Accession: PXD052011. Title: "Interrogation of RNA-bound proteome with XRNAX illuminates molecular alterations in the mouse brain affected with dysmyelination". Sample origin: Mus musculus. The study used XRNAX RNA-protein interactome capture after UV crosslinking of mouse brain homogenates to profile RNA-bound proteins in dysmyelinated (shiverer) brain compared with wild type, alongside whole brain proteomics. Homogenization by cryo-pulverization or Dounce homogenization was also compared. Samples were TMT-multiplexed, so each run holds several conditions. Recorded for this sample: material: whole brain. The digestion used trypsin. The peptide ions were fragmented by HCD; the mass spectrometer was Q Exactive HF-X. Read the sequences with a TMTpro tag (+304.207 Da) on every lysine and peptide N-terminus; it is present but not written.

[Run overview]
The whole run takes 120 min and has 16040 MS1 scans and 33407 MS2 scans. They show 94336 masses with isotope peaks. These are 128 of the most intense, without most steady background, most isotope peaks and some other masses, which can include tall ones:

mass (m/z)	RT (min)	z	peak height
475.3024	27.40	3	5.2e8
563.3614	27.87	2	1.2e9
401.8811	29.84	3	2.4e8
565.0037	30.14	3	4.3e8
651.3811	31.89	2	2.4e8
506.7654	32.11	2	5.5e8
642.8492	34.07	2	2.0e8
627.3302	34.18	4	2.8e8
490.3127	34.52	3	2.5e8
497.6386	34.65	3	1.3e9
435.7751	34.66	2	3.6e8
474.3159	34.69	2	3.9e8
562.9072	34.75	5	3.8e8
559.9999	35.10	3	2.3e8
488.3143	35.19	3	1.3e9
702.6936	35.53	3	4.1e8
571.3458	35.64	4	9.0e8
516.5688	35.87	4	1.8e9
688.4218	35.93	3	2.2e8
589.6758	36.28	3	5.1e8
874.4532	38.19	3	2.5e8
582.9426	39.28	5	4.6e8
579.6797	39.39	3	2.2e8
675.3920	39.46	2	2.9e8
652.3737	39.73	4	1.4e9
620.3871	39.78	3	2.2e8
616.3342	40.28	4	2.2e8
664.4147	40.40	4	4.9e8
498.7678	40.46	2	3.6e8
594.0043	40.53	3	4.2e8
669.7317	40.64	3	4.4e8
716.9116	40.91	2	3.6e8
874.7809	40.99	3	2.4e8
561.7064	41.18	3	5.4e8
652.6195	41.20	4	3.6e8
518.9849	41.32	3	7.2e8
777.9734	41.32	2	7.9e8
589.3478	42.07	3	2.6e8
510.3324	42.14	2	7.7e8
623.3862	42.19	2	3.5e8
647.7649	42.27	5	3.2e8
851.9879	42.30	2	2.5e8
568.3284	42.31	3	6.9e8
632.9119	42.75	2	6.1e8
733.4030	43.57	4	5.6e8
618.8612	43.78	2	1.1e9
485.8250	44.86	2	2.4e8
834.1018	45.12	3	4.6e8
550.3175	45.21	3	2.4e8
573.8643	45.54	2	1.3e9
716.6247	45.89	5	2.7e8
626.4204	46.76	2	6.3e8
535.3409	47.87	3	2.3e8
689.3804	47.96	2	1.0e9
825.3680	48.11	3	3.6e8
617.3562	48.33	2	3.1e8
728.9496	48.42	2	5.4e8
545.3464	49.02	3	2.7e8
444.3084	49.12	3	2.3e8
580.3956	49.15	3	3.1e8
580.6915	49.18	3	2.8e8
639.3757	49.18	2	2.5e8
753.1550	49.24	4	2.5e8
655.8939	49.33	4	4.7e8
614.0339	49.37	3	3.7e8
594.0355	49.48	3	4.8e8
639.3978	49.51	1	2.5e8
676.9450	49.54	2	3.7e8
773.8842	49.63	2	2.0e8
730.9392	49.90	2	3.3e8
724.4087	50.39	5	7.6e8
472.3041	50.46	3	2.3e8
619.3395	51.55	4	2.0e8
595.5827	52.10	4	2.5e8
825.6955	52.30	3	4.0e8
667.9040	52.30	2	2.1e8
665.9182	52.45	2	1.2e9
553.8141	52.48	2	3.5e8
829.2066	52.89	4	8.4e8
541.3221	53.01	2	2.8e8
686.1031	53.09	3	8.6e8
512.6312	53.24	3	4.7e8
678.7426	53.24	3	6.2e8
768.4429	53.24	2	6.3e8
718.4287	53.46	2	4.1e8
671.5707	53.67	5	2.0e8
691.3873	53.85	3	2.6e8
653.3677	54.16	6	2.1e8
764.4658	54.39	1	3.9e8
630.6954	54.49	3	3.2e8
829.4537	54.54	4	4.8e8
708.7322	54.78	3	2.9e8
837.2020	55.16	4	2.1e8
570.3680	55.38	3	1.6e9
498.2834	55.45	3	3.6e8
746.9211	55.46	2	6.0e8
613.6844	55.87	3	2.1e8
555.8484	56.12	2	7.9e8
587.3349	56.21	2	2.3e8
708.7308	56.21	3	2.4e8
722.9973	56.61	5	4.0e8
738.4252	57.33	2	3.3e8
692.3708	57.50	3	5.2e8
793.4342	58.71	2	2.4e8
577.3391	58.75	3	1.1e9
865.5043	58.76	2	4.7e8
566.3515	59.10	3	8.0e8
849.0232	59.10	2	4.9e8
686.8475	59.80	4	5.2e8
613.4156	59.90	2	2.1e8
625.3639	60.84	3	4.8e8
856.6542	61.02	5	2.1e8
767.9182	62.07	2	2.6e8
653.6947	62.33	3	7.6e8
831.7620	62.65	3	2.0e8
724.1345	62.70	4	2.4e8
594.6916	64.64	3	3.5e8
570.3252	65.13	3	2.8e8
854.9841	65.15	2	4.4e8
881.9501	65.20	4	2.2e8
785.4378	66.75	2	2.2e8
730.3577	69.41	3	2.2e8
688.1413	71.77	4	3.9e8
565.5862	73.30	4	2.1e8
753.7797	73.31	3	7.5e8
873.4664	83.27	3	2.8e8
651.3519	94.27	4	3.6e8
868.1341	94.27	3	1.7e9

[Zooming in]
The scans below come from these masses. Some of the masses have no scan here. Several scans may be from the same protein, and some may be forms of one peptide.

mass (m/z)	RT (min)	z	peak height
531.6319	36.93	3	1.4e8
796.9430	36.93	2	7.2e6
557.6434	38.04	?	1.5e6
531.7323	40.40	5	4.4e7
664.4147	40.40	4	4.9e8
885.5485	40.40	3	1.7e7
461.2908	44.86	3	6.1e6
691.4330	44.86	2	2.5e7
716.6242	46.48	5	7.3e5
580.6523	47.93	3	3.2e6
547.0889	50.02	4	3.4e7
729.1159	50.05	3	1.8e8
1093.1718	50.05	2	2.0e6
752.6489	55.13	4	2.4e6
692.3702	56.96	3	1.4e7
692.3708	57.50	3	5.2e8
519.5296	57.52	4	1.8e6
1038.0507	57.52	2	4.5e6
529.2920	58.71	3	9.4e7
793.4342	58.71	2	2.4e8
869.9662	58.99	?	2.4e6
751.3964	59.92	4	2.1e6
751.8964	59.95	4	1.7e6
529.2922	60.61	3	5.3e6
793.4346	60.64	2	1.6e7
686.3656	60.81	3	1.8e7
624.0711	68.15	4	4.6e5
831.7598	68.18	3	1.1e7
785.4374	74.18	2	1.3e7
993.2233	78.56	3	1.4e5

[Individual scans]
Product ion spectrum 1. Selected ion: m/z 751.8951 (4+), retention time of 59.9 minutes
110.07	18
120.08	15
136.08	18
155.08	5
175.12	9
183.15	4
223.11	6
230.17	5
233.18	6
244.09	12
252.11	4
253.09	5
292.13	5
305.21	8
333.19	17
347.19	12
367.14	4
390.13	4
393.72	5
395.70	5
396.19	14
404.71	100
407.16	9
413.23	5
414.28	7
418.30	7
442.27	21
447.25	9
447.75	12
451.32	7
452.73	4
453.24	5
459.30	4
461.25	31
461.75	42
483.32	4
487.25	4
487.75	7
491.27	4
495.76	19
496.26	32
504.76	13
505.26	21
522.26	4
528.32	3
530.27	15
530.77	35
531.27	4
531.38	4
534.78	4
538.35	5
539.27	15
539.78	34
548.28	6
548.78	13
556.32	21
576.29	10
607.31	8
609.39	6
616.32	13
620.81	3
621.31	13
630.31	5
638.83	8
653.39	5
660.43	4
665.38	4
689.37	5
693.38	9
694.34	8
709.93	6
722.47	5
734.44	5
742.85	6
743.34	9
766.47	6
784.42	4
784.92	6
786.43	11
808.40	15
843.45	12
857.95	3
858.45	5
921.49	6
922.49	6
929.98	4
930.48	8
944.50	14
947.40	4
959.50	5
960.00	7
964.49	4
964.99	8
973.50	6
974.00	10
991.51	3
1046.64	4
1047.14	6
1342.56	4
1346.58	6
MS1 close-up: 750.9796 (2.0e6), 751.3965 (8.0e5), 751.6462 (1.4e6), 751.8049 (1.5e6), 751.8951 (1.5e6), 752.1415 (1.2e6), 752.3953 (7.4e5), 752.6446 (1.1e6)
Shortlist:
#1 LLEGEETRFSTFSGSITGPLYTHR isolated at M+2, 99%
Protein: Neurofilament medium polypeptide (Nefm, P08553)
Peak assignments:
110.07: imm(H)
120.08: imm(F)
136.08: imm(Y)
175.12: y1
305.21: tag ion
393.72: y6++
413.23: y3
418.30: b1
531.38: b2
576.29: y4
660.43: b3
689.37: y5
784.42: b11++
784.92: b11++ isotope
786.43: y6
843.45: y7
857.95: b12++
858.45: b12++ isotope
929.98: b14++
930.48: b14++ isotope
944.50: y8
964.49: b15-H2O++
964.99: b15-H2O++ isotope
973.50: b15++
974.00: b15++ isotope

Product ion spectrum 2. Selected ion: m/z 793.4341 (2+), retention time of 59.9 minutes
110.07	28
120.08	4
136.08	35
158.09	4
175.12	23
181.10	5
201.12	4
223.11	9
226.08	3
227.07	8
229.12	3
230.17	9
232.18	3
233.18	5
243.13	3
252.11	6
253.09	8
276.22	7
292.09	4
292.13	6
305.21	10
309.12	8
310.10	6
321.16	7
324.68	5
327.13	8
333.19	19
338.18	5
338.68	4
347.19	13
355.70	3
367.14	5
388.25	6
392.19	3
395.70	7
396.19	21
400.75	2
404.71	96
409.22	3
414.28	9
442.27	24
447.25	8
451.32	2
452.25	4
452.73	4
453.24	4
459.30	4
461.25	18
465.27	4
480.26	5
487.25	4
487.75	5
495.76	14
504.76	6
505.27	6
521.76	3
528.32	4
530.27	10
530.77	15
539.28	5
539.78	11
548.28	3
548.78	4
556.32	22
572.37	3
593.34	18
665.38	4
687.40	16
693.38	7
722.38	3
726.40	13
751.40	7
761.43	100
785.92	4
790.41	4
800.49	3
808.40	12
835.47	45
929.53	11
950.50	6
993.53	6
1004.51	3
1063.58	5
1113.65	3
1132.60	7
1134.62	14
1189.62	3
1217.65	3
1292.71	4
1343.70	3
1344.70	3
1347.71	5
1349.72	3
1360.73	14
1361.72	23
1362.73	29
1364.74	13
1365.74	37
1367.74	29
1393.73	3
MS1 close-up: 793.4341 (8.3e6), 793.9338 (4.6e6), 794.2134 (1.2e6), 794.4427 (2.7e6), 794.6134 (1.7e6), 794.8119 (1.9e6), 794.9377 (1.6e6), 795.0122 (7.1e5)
Shortlist:
#1 M[+15.9949]ALDIEIAAYR, 99%
Protein: Neurofilament medium polypeptide (Nefm, P08553) (or a close relative)
Peak assignments:
136.08: imm(Y)
158.09: y1-NH3
175.12: y1
305.21: tag ion
321.16: y2-NH3
338.18: y2
392.19: y3-NH3
409.22: y3
452.25: b1
480.26: y4
572.37: b3-CH4SO
593.34: y5
687.40: b4-CH4SO
722.38: y6
751.40: b4
761.43: precursor-CH4SO++
800.49: b5-CH4SO
835.47: y7
929.53: b6-CH4SO
950.50: y8
993.53: b6
1063.58: y9
1113.65: b8-CH4SO
1134.62: y10
1393.73: b10-H2O

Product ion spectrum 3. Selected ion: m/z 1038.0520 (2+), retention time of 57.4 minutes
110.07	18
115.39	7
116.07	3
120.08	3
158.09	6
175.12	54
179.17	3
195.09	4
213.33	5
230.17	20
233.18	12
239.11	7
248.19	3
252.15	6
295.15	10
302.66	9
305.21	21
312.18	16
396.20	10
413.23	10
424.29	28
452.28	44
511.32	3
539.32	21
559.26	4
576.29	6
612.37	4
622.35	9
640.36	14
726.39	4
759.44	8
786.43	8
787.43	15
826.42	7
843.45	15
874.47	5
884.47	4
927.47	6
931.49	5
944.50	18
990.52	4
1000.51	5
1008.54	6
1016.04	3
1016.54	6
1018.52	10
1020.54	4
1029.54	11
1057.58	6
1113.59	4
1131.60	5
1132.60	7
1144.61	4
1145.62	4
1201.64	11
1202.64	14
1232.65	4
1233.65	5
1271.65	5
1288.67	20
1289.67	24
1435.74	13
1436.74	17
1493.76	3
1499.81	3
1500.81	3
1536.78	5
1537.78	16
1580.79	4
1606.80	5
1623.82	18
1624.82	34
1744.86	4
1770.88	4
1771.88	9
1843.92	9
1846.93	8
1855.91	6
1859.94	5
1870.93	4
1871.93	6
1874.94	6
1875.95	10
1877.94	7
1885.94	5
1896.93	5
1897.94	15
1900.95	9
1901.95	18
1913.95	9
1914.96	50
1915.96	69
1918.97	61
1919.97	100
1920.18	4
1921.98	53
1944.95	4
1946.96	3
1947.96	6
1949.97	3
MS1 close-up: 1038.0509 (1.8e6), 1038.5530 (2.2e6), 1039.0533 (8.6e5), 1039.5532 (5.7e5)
Shortlist:
#1 FSTFSGSITGPLYTHR, 99%
Protein: Neurofilament medium polypeptide (Nefm, P08553)
Peak assignments:
110.07: imm(H)
120.08: imm(F)
158.09: y1-NH3
175.12: y1
239.11: internal-TH
295.15: y2-NH3
305.21: tag ion
312.18: y2
396.20: y3-NH3
413.23: y3
424.29: a1
452.28: b1
511.32: a2
539.32: b2
559.26: y4-NH3
576.29: y4
612.37: a3
622.35: b3-H2O
640.36: b3
759.44: a4
786.43: y6
787.43: b4
826.42: y7-NH3
843.45: y7
874.47: b5
927.47: y8-NH3
931.49: b6
944.50: y8
990.52: a7
1000.51: b7-H2O
1018.52: b7
1029.54: precursor-NH3++
1057.58: y9
1113.59: b8-H2O
1131.60: b8
1132.60: b8 isotope
1144.61: y10
1145.62: y10 isotope
1201.64: y11
1202.64: y11 isotope
1232.65: b9
1233.65: b9 isotope
1271.65: b10-H2O
1288.67: y12
1289.67: b10
1435.74: y13
1436.74: y13 isotope
1499.81: b12
1500.81: b12 isotope
1536.78: y14
1606.80: y15-NH3
1623.82: y15
1624.82: y15 isotope

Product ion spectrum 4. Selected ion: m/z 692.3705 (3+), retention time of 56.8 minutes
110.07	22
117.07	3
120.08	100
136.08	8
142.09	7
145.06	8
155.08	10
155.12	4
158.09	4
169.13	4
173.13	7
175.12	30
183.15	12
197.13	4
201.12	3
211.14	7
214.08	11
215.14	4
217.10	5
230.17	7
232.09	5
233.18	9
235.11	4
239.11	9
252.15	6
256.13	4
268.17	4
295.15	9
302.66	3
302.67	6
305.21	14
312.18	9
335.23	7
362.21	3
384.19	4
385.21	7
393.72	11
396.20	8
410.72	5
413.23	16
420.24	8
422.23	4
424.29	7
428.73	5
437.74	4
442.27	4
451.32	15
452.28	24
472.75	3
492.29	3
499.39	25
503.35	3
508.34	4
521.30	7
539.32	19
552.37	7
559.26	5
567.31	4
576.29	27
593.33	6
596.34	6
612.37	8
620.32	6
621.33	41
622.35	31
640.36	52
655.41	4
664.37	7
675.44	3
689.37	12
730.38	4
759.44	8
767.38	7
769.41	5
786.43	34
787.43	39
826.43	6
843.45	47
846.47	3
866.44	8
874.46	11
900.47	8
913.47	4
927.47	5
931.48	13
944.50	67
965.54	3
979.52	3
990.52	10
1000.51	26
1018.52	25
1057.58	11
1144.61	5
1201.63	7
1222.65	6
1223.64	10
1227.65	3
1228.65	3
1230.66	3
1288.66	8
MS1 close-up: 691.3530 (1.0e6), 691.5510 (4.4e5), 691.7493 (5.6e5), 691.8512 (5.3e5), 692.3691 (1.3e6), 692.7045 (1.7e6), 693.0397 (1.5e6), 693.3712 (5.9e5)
Same neutral mass as scan 3, at another charge. The peaks in common include that scan's y4, y6, y7, y8, y9, y10, y11 and y12.
Shortlist:
#1 FSTFSGSITGPLYTHR, 99%
Protein: Neurofilament medium polypeptide (Nefm, P08553)
Peak assignments:
110.07: imm(H)
117.07: internal-SG-CO
120.08: imm(F)
136.08: imm(Y)
145.06: internal-SG
155.08: internal-GP
158.09: y1-NH3
173.13: internal-SI-CO
175.12: y1
183.15: internal-PL-CO
197.13: internal-IT-H2O
201.12: internal-SI
211.14: internal-PL
214.08: internal-SGS-H2O
215.14: internal-IT
217.10: internal-FS-H2O
232.09: internal-SGS
235.11: internal-FS
239.11: internal-TH
256.13: internal-TGP
268.17: internal-GPL
295.15: y2-NH3
305.21: tag ion
312.18: y2
393.72: y6++
396.20: y3-NH3
413.23: y3
422.23: y7++
424.29: a1
452.28: b1
472.75: y8++
521.30: b2-H2O
539.32: b2
559.26: y4-NH3
576.29: y4
612.37: a3
622.35: b3-H2O
640.36: b3
689.37: y5
759.44: a4
786.43: y6
787.43: b4
826.43: y7-NH3
843.45: y7
846.47: a5
874.46: b5
913.47: b6-H2O
927.47: y8-NH3
931.48: b6
944.50: y8
990.52: a7
1000.51: b7-H2O
1018.52: b7
1057.58: y9
1144.61: y10
1201.63: y11
1288.66: y12

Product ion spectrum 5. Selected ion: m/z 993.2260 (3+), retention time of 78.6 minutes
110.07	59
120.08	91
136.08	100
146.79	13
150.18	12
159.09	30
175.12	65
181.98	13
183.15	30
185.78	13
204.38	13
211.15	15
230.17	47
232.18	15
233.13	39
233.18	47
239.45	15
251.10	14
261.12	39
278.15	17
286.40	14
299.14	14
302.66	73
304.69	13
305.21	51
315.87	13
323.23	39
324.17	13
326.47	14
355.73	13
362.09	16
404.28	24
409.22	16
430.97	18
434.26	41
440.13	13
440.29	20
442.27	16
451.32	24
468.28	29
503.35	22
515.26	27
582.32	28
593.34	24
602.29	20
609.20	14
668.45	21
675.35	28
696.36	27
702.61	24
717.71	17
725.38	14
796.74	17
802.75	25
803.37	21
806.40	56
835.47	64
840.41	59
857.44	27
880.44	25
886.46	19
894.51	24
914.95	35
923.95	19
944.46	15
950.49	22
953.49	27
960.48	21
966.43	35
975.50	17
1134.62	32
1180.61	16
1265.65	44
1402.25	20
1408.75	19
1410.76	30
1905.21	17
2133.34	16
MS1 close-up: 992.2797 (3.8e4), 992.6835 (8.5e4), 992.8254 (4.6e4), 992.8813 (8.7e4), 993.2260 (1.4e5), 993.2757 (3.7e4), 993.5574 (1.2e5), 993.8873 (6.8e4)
Shortlist:
#1 EYQDLLNVKMALDIEIAAYR isolated at M+1, 99%
Protein: Neurofilament medium polypeptide (Nefm, P08553) (or a close relative)
Peak assignments:
136.08: imm(Y)
175.12: y1
305.21: tag ion
409.22: y3
434.26: b1
440.29: internal-LLNV
593.34: y5
725.38: b3
835.47: y7
840.41: b4
950.49: y8
953.49: b5
1134.62: y10
1180.61: b7
1265.65: y11

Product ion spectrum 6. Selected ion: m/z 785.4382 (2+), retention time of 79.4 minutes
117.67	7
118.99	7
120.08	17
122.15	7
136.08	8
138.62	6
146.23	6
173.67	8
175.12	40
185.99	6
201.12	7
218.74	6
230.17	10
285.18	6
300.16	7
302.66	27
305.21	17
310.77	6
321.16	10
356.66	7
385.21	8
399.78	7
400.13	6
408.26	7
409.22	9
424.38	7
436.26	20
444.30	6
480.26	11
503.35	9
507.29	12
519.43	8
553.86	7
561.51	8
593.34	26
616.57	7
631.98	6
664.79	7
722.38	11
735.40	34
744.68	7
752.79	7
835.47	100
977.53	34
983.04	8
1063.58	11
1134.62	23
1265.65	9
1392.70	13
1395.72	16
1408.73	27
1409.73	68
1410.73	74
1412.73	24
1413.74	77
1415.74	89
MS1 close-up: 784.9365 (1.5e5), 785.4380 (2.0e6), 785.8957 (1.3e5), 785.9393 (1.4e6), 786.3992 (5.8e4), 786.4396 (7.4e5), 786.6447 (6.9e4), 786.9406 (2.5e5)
Compared with scan 2, this peptide measures about 15.99 Da lighter. Shared peaks include scan 2's y1, y3, y4, y5, y6, y7, y9 and y10. Moved by the same mass: scan 2's b1 to 436.26, b4 to 735.40, b6 to 977.53.
Shortlist:
#1 MALDIEIAAYR, 99%
Protein: Neurofilament medium polypeptide (Nefm, P08553) (or a close relative)
Peak assignments:
136.08: imm(Y)
175.12: y1
300.16: internal-ALD
305.21: tag ion
321.16: y2-NH3
385.21: internal-EIAA
408.26: a1
409.22: y3
436.26: b1
480.26: y4
507.29: b2
593.34: y5
722.38: y6
735.40: b4
835.47: y7
977.53: b6
1063.58: y9
1134.62: y10

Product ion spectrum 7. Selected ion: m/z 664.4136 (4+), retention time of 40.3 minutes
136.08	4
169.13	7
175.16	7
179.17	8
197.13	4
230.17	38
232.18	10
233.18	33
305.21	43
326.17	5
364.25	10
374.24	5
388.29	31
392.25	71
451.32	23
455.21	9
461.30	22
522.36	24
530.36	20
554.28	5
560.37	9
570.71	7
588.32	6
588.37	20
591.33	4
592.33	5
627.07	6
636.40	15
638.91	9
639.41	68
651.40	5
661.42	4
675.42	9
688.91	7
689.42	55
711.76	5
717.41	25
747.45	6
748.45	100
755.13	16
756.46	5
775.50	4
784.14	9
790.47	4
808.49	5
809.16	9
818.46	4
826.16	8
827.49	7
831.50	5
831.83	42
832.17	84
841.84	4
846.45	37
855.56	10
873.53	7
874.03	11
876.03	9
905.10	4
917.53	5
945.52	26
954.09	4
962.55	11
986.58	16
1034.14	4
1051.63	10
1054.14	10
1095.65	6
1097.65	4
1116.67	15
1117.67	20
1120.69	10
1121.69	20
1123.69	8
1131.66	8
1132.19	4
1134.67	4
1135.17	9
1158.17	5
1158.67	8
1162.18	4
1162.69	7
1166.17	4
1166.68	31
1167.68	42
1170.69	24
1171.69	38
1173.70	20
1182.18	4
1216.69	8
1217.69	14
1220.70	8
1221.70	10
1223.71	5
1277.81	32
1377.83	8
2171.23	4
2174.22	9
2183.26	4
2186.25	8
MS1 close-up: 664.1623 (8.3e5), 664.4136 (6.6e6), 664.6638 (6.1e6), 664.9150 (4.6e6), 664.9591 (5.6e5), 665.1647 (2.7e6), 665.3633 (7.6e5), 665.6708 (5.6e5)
Shortlist:
#1 SPVEEVKPKPEAK, 99%
Protein: Neurofilament medium polypeptide (Nefm, P08553)
Peak assignments:
169.13: internal-PV-CO
197.13: internal-PV
305.21: tag ion
326.17: internal-PVE
364.25: a1
392.25: b1
451.32: y1
455.21: internal-PVEE
461.30: a2
522.36: y2
530.36: internal-KP
554.28: internal-PVEEV
560.37: a3
570.71: y7+++
588.37: b3
636.40: b9+++
639.41: y6++
651.40: y3
661.42: internal-EVK
689.42: b7++
711.76: b11+++
717.41: b4
748.45: y4
755.13: y12+++
756.46: internal-PKPE
790.47: internal-EEVK
818.46: a5
827.49: internal-PKPEA
846.45: b5
855.56: y7++
905.10: y8++
917.53: a6
945.52: b6
954.09: b9++
986.58: internal-PVEEVK
1034.14: y10++
1123.69: y12-NH3++
1132.19: y12++
1277.81: y6
1377.83: b7

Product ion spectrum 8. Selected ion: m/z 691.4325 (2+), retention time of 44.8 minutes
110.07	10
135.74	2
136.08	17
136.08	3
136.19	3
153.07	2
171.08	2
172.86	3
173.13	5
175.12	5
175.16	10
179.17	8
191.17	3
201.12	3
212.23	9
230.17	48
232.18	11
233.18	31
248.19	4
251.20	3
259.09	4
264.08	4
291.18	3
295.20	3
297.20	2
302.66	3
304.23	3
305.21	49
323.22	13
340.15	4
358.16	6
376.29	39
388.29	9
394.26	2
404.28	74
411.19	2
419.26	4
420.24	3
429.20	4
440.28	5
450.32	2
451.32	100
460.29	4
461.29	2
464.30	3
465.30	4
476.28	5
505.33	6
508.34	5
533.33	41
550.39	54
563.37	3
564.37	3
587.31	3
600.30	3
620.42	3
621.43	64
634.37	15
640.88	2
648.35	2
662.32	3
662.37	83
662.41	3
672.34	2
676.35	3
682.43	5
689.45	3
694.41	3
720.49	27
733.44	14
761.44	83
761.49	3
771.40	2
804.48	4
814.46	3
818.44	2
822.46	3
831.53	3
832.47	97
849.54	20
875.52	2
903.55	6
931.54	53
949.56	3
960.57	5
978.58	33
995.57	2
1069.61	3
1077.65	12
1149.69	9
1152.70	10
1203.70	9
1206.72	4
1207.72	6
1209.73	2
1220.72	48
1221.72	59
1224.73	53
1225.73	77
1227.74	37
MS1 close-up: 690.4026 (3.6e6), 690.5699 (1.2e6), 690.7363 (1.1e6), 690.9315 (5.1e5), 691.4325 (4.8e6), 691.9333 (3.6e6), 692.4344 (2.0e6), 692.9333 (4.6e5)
Shortlist:
#1 VEEVAVK, 99%
Protein: Neurofilament medium polypeptide (Nefm, P08553)
Peak assignments:
259.09: internal-EE
305.21: tag ion
340.15: internal-EEV-H2O
358.16: internal-EEV
376.29: a1
404.28: b1
429.20: internal-EEVA
451.32: y1
505.33: a2
533.33: b2
550.39: y2
621.43: y3
634.37: a3
662.37: b3
682.43: precursor-H2O++
720.49: y4
733.44: a4
761.44: b4
804.48: a5
814.46: b5-H2O
831.53: y5-H2O
832.47: b5
849.54: y5
903.55: a6
931.54: b6
960.57: y6-H2O
978.58: y6

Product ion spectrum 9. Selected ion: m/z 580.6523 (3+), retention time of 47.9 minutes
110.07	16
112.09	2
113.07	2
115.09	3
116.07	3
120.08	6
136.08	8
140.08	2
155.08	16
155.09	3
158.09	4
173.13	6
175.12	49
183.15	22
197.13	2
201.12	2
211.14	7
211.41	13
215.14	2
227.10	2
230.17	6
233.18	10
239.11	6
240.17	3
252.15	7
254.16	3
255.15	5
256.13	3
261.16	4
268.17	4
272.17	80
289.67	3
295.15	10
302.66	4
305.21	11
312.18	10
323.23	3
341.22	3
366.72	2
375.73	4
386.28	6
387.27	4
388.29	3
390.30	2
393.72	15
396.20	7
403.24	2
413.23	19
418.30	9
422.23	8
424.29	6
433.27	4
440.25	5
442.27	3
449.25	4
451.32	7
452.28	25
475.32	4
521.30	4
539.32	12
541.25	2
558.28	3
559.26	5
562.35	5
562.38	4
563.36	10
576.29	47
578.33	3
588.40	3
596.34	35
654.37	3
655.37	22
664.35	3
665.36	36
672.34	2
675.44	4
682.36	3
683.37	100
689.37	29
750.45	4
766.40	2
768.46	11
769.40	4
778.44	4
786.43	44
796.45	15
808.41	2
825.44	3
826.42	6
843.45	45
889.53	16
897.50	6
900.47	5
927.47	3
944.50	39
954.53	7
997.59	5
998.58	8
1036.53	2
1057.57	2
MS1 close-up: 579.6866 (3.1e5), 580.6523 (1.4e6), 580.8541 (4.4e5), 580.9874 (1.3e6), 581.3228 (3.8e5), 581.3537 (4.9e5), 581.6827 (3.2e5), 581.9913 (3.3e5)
Relative to scan 3, this peptide measures about 335.15 Da lighter. The peaks in common include scan 3's y1, y2, y3, y4, y6, y7, y8 and y9. Shifted by that mass: that scan's b6 to 596.34 (b3 here), b7 to 683.37 (b4 here), b8 to 796.45 (b5 here), b9 to 897.50 (b6 here), b10 to 954.53 (b7 here).
Shortlist:
#1 FSGSITGPLYTHR, 99%
Protein: Neurofilament medium polypeptide (Nefm, P08553)
Peak assignments:
110.07: imm(H)
112.09: imm(R-NH3)
120.08: imm(F)
136.08: imm(Y)
155.08: internal-GP
158.09: y1-NH3
173.13: internal-SI-CO
175.12: y1
183.15: internal-PL-CO
197.13: internal-IT-H2O
201.12: internal-SI
211.14: internal-PL
215.14: internal-IT
239.11: internal-TH
256.13: internal-TGP
268.17: internal-GPL
295.15: y2-NH3
305.21: tag ion
312.18: y2
393.72: y6++
396.20: y3-NH3
413.23: y3
422.23: y7++
424.29: a1
452.28: b1
521.30: b2-H2O
539.32: b2
558.28: y4-H2O
559.26: y4-NH3
576.29: y4
578.33: b3-H2O
596.34: b3
655.37: a4
665.36: b4-H2O
672.34: y5-NH3
683.37: b4
689.37: y5
768.46: a5
769.40: y6-NH3
778.44: b5-H2O
786.43: y6
796.45: b5
825.44: y7-H2O
826.42: y7-NH3
843.45: y7
897.50: b6
927.47: y8-NH3
944.50: y8
954.53: b7
1057.57: y9

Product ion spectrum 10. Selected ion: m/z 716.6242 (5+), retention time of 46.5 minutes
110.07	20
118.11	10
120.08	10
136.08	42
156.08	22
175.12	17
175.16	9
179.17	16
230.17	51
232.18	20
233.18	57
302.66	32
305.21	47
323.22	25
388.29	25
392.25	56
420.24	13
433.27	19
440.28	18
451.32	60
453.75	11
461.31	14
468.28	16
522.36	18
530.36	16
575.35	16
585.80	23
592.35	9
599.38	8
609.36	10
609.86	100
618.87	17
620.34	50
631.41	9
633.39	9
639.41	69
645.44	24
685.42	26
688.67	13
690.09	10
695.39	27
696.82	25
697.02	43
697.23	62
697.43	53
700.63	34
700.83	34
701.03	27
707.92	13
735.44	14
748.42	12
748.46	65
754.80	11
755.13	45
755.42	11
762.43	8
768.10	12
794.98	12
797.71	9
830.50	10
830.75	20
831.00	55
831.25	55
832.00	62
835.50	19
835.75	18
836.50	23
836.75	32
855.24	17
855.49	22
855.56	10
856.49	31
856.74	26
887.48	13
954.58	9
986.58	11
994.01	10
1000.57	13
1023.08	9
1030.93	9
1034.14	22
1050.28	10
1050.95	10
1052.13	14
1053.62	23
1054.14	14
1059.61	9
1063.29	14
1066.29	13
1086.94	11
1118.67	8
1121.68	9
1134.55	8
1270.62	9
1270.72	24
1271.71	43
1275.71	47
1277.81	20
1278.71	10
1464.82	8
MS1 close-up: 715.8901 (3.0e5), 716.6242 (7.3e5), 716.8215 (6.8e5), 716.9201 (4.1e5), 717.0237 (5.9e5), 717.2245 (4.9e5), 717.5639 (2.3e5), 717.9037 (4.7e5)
Against scan 7, this peptide measures about 924.46 Da heavier. Recurring here: that scan's y1, y2, y4, y6, y6++, y7++, y10++ and y12+++.
Shortlist:
#1 SPMPKS[+79.9663]PVEEVKPKPEAK, 95%
Protein: Neurofilament medium polypeptide (Nefm, P08553)
Peak assignments:
305.21: tag ion
392.25: b1
451.32: y1
461.31: a2
522.36: y2
575.35: b5++
592.35: a3
609.86: b6-H3PO4++
620.34: b3
633.39: y3-H2O
639.41: y6++
697.02: precursor-H3PO4^5
697.23: precursor-H3PO4^5 isotope
697.43: precursor-H3PO4^5 2nd isotope
707.92: b8-H3PO4++
748.46: y4
755.13: y12+++
768.10: b12+++
855.56: y7++
986.58: internal-PVEEVK
1030.93: y16+++
1034.14: y10++
1063.29: y17+++
1277.81: y6

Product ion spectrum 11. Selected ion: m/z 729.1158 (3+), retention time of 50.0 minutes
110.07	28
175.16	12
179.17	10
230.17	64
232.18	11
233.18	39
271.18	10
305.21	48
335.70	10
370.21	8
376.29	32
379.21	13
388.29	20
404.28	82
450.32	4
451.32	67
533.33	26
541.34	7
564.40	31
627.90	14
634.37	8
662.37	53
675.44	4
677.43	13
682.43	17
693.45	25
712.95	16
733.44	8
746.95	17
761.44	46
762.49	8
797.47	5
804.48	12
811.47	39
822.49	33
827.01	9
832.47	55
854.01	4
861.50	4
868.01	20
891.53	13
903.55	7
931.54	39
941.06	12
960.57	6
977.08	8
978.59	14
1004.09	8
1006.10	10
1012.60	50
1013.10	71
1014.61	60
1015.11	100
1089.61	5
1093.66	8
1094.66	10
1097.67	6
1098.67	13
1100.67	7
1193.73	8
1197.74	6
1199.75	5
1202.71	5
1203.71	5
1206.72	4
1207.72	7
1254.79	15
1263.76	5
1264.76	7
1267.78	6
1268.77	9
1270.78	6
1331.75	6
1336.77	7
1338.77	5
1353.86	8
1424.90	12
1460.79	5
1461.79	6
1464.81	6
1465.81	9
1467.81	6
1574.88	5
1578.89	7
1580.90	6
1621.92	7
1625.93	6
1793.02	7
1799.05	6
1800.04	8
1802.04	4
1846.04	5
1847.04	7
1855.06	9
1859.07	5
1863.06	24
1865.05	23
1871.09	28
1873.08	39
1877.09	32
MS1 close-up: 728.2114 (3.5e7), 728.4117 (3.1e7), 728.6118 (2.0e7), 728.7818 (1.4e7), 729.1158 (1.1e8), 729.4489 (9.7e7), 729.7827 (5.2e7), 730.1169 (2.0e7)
Compared with scan 8, this peptide measures about 803.48 Da heavier. Shared peaks include scan 8's b1, b2, b3, b4, b5, b6 and y1. Shifted by that mass: that scan's y2 to 1353.86 (y6 here), y3 to 1424.90 (y7 here).
Shortlist:
#1 VEEVAVKEEIK, 99%
Protein: Neurofilament medium polypeptide (Nefm, P08553)
Peak assignments:
305.21: tag ion
376.29: a1
404.28: b1
451.32: y1
533.33: b2
564.40: y2
627.90: y5++
634.37: a3
662.37: b3
675.44: y3-H2O
677.43: y6++
682.43: b7++
693.45: y3
712.95: y7++
733.44: a4
746.95: b8++
761.44: b4
762.49: y8++
804.48: y4-H2O
811.47: b9++
822.49: y4
827.01: y9++
832.47: b5
868.01: b10++
891.53: y10++
903.55: a6
931.54: b6
1254.79: y5
1353.86: y6
1424.90: y7
1621.92: b9

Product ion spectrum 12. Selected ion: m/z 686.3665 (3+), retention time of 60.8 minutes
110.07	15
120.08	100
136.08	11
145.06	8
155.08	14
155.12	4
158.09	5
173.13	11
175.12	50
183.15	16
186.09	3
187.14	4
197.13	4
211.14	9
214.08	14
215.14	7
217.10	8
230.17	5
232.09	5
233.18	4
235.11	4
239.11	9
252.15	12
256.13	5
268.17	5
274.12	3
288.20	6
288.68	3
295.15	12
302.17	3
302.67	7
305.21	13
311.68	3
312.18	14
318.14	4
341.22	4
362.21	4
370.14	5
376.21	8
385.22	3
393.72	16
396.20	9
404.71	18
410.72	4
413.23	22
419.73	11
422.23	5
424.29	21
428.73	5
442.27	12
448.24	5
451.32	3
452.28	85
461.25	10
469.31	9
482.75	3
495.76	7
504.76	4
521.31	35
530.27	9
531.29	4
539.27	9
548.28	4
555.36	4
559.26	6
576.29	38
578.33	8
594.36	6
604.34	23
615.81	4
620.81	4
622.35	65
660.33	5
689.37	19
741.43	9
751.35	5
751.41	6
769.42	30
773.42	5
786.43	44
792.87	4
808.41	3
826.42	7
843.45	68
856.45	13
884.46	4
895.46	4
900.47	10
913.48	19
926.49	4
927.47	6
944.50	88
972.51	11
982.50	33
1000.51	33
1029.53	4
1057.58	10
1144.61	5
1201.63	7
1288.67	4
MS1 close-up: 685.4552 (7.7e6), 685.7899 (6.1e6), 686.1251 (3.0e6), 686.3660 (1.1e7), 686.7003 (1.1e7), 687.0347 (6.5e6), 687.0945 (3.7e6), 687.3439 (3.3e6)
Compared with scan 3, the neutral mass is about 18.01 Da lighter. Recurring here: that scan's y4, y6, y7, y8, y9, y10, y11 and y12. Moved by the same mass: that scan's b2 to 521.31, b3 to 622.35, b4 to 769.42, b5 to 856.45, b6 to 913.48.
Shortlist:
#1 FS[-18.0106]TFSGSITGPLYTHR, 85%
Protein: Neurofilament medium polypeptide (Nefm, P08553)
Peak assignments:
110.07: imm(H)
120.08: imm(F)
136.08: imm(Y)
145.06: internal-SG
155.08: internal-GP
158.09: y1-NH3
175.12: y1
183.15: internal-PL-CO
187.14: internal-IT-CO
197.13: internal-IT-H2O
211.14: internal-PL
214.08: internal-SGS-H2O
215.14: internal-IT
217.10: internal-FS-H2O
232.09: internal-SGS
235.11: internal-FS
239.11: internal-TH
256.13: internal-TGP
268.17: internal-GPL
295.15: y2-NH3
302.17: internal-SIT
305.21: tag ion
312.18: y2
318.14: internal-S[-18.0106]TF
393.72: y6++
396.20: y3-NH3
413.23: y3
422.23: y7++
424.29: a1
452.28: b1
521.31: b2
559.26: y4-NH3
576.29: y4
594.36: a3
604.34: b3-H2O
622.35: b3
689.37: y5
741.43: a4
751.41: b4-H2O
769.42: b4
786.43: y6
826.42: y7-NH3
843.45: y7
856.45: b5
895.46: b6-H2O
913.48: b6
926.49: y8-H2O
927.47: y8-NH3
944.50: y8
972.51: a7
982.50: b7-H2O
1000.51: b7
1057.58: y9
1144.61: y10
1201.63: y11
1288.67: y12

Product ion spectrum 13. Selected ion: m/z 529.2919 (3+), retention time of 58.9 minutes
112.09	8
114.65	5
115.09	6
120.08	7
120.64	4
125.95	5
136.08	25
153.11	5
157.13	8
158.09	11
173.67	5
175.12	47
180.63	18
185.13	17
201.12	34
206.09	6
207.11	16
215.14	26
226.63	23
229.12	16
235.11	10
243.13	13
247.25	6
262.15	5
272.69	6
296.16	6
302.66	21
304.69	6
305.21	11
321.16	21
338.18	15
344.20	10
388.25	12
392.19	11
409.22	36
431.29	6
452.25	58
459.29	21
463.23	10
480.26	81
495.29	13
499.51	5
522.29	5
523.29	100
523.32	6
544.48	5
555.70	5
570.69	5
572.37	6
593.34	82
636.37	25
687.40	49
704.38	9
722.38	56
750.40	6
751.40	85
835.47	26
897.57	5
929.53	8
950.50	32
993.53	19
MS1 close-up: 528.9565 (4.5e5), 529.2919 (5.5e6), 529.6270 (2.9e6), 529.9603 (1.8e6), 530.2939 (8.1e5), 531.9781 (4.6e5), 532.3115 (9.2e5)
The same neutral mass as scan 2, at another charge. The peaks in common include scan 2's y1, y2, y3, y4, y5, y6, y7 and y8.
Shortlist:
#1 M[+15.9949]ALDIEIAAYR, 99%
Protein: Neurofilament medium polypeptide (Nefm, P08553) (or a close relative)
Peak assignments:
112.09: imm(R-NH3)
136.08: imm(Y)
157.13: internal-AL-CO
158.09: y1-NH3
175.12: y1
185.13: internal-AL
201.12: internal-LD-CO
207.11: internal-AY-CO
215.14: internal-IE-CO
229.12: internal-LD
235.11: internal-AY
243.13: internal-IE
305.21: tag ion
321.16: y2-NH3
338.18: y2
392.19: y3-NH3
409.22: y3
452.25: b1
459.29: b2-CH4SO
463.23: y4-NH3
480.26: y4
495.29: a2
523.29: b2
572.37: b3-CH4SO
593.34: y5
636.37: b3
687.40: b4-CH4SO
704.38: y6-H2O
722.38: y6
751.40: b4
835.47: y7
929.53: b6-CH4SO
950.50: y8
993.53: b6

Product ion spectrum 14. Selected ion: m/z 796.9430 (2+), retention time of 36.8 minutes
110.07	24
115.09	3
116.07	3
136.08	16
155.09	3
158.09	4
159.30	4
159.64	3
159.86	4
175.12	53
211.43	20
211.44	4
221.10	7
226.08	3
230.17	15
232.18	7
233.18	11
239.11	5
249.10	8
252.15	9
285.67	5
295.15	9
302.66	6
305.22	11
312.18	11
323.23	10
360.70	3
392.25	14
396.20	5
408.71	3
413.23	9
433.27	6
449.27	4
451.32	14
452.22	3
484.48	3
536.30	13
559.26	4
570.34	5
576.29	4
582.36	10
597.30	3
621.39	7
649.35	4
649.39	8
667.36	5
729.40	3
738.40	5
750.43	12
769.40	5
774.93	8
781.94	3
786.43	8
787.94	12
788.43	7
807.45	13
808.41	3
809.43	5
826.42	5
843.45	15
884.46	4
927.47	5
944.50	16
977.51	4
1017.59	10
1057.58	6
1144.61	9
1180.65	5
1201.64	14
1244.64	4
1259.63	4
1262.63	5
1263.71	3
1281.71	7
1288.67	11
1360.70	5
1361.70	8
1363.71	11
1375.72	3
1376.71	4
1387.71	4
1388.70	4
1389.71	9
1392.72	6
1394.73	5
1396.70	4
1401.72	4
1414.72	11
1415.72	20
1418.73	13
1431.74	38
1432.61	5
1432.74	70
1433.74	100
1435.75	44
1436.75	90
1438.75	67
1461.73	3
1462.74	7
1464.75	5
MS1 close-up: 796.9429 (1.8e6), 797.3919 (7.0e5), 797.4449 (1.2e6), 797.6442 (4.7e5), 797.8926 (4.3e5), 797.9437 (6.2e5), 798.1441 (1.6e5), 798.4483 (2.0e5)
Compared with scan 9, this peptide measures about 147.06 Da lighter. Recurring here: scan 9's y1, y2, y3, y4, y6, y7, y8 and y9. Shifted by that mass: scan 9's b2 to 392.25 (b1 here), b3 to 449.27 (b2 here), b4 to 536.30 (b3 here), b5 to 649.39 (b4 here), b6 to 750.43 (b5 here).
Shortlist:
#1 SGSITGPLYTHR, 99%
Protein: Neurofilament medium polypeptide (Nefm, P08553)
Peak assignments:
110.07: imm(H)
136.08: imm(Y)
158.09: y1-NH3
175.12: y1
295.15: y2-NH3
305.22: tag ion
312.18: y2
392.25: b1
396.20: y3-NH3
413.23: y3
449.27: b2
536.30: b3
559.26: y4-NH3
576.29: y4
621.39: a4
649.39: b4
750.43: b5
769.40: y6-NH3
786.43: y6
787.94: precursor-H2O++
788.43: precursor-NH3++
807.45: b6
826.42: y7-NH3
843.45: y7
927.47: y8-NH3
944.50: y8
1017.59: b8
1057.58: y9
1144.61: y10
1180.65: b9
1201.64: y11
1281.71: b10

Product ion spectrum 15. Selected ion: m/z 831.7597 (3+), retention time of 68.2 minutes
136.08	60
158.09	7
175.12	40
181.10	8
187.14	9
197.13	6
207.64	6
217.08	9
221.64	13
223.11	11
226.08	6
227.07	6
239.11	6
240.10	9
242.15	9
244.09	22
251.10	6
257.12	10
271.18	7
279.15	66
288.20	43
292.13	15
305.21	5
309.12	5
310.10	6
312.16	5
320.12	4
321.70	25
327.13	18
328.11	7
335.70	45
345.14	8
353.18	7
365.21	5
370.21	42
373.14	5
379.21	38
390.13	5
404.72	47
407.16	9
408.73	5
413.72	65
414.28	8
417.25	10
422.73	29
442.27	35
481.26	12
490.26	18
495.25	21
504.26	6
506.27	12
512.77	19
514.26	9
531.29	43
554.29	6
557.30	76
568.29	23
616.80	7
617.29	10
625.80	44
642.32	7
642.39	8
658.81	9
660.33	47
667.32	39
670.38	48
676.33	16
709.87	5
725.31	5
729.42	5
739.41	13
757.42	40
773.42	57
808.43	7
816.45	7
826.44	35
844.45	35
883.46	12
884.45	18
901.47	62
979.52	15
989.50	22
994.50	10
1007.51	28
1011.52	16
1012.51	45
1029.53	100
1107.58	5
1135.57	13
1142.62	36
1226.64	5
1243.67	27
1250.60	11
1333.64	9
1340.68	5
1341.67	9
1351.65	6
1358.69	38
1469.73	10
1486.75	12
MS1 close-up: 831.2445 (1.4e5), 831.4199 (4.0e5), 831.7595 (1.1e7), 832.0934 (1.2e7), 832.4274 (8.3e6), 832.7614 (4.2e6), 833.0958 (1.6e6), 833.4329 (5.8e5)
Shortlist:
#1 HDLSSYQDTIQQLENELR, 99%
Protein: Neurofilament medium polypeptide (Nefm, P08553)
Peak assignments:
136.08: imm(Y)
158.09: y1-NH3
175.12: y1
217.08: internal-DT
221.64: b1++
223.11: internal-SY-CO
242.15: internal-IQ
244.09: internal-QD
251.10: internal-SY
257.12: internal-QQ
271.18: y2-NH3
279.15: b2++
288.20: y2
292.13: internal-YQ
305.21: tag ion
327.13: internal-QDT-H2O
335.70: b3++
345.14: internal-QDT
370.21: b4-H2O++
373.14: internal-ENE
379.21: b4++
407.16: internal-YQD
413.72: b5-H2O++
414.28: a1
417.25: y3
422.73: b5++
442.27: b1
495.25: b6-H2O++
504.26: b6++
506.27: y8-H2O++
514.26: y4-NH3
531.29: y4
557.30: b2
568.29: b7++
616.80: b8-H2O++
617.29: b8-NH3++
625.80: b8++
642.32: y5-H2O
642.39: a3
660.33: y5
667.32: b9-H2O++
670.38: b3
676.33: b9++
729.42: a4
739.41: b4-H2O
757.42: b4
773.42: y6
816.45: a5
826.44: b5-H2O
844.45: b5
883.46: y7-H2O
884.45: y7-NH3
901.47: y7
979.52: a6
989.50: b6-H2O
1007.51: b6
1011.52: y8-H2O
1012.51: y8-NH3
1029.53: y8
1107.58: a7
1135.57: b7
1142.62: y9
1226.64: y10-NH3
1243.67: y10
1250.60: b8
1333.64: b9-H2O
1340.68: y11-H2O
1341.67: y11-NH3
1351.65: b9
1358.69: y11
1469.73: y12-NH3
1486.75: y12

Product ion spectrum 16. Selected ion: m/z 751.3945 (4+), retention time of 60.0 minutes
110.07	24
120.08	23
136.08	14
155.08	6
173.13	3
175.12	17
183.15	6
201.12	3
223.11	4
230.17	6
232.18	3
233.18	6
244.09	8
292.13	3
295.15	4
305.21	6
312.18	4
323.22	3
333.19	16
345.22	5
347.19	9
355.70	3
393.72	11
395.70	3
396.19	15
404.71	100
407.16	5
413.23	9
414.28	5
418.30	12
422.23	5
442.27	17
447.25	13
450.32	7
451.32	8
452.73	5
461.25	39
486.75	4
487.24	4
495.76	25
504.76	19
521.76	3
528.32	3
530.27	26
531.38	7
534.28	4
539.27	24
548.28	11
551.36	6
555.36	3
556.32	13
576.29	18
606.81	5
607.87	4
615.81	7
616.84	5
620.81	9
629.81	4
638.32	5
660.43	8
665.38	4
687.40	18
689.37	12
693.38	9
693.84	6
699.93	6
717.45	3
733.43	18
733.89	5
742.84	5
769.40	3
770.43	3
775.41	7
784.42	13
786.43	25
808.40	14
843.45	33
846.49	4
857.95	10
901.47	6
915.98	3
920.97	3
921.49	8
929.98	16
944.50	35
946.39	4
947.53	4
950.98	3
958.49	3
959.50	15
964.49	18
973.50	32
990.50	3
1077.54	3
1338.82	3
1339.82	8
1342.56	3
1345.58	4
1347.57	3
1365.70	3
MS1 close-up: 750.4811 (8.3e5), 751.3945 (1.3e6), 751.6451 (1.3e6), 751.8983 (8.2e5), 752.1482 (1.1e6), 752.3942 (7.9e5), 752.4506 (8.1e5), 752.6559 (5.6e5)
Against scan 4, the neutral mass is about 927.46 Da heavier. The peaks in common include scan 4's y3, y4, y5, y6, y6++, y7, y7++ and y8.
Shortlist:
#1 LLEGEETRFSTFSGSITGPLYTHR, 99%
Protein: Neurofilament medium polypeptide (Nefm, P08553)
Peak assignments:
110.07: imm(H)
120.08: imm(F)
136.08: imm(Y)
175.12: y1
292.13: internal-FSG
295.15: y2-NH3
305.21: tag ion
312.18: y2
393.72: y6++
413.23: y3
418.30: b1
422.23: y7++
531.38: b2
576.29: y4
616.84: b8++
660.43: b3
689.37: y5
717.45: b4
733.89: b10++
769.40: y6-NH3
775.41: b11-H2O++
784.42: b11++
786.43: y6
843.45: y7
846.49: b5
857.95: b12++
901.47: b13++
920.97: b14-H2O++
929.98: b14++
944.50: y8
964.49: b15-H2O++
973.50: b15++

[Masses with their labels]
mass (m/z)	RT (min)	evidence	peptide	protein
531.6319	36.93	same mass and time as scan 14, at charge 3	SGSITGPLYTHR	Nefm
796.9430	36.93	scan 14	SGSITGPLYTHR	Nefm
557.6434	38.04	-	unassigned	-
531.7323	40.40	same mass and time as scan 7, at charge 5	SPVEEVKPKPEAK	Nefm
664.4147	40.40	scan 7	SPVEEVKPKPEAK	Nefm
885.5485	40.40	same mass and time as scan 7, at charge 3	SPVEEVKPKPEAK	Nefm
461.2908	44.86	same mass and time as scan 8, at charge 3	VEEVAVK	Nefm
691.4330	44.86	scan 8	VEEVAVK	Nefm
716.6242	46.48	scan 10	SPMPKS[+79.9663]PVEEVKPKPEAK	Nefm
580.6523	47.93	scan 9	FSGSITGPLYTHR	Nefm
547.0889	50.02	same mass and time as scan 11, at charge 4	VEEVAVKEEIK	Nefm
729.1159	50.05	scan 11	VEEVAVKEEIK	Nefm
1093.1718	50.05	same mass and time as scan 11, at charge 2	VEEVAVKEEIK	Nefm
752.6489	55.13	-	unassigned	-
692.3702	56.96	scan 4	FSTFSGSITGPLYTHR	Nefm
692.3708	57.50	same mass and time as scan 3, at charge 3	FSTFSGSITGPLYTHR	Nefm
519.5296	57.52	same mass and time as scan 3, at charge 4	FSTFSGSITGPLYTHR	Nefm
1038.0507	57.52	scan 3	FSTFSGSITGPLYTHR	Nefm
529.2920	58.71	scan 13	M[+15.9949]ALDIEIAAYR	Nefm (or a close relative)
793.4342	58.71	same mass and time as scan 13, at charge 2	M[+15.9949]ALDIEIAAYR	Nefm (or a close relative)
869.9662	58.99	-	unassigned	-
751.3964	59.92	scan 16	LLEGEETRFSTFSGSITGPLYTHR	Nefm
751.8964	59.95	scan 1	LLEGEETRFSTFSGSITGPLYTHR isolated at M+2	Nefm
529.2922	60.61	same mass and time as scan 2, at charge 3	M[+15.9949]ALDIEIAAYR	Nefm (or a close relative)
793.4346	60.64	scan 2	M[+15.9949]ALDIEIAAYR	Nefm (or a close relative)
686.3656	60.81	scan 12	FS[-18.0106]TFSGSITGPLYTHR	Nefm
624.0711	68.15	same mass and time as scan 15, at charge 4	HDLSSYQDTIQQLENELR	Nefm
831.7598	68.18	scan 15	HDLSSYQDTIQQLENELR	Nefm
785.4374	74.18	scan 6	MALDIEIAAYR	Nefm (or a close relative)
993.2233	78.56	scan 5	EYQDLLNVKMALDIEIAAYR isolated at M+1	Nefm (or a close relative)

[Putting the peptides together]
- Scans 1, 2, 3, 4, 5, 6, 7, 8, 9, 10, 11, 12, 13, 14, 15 and 16: 11 peptides of Neurofilament medium polypeptide (Nefm, P08553). These scans cover residues 352-369, 381-400, 402-425, 586-596 and 605-622 of its 848 residues. 2 of the peptides could also come from a close relative.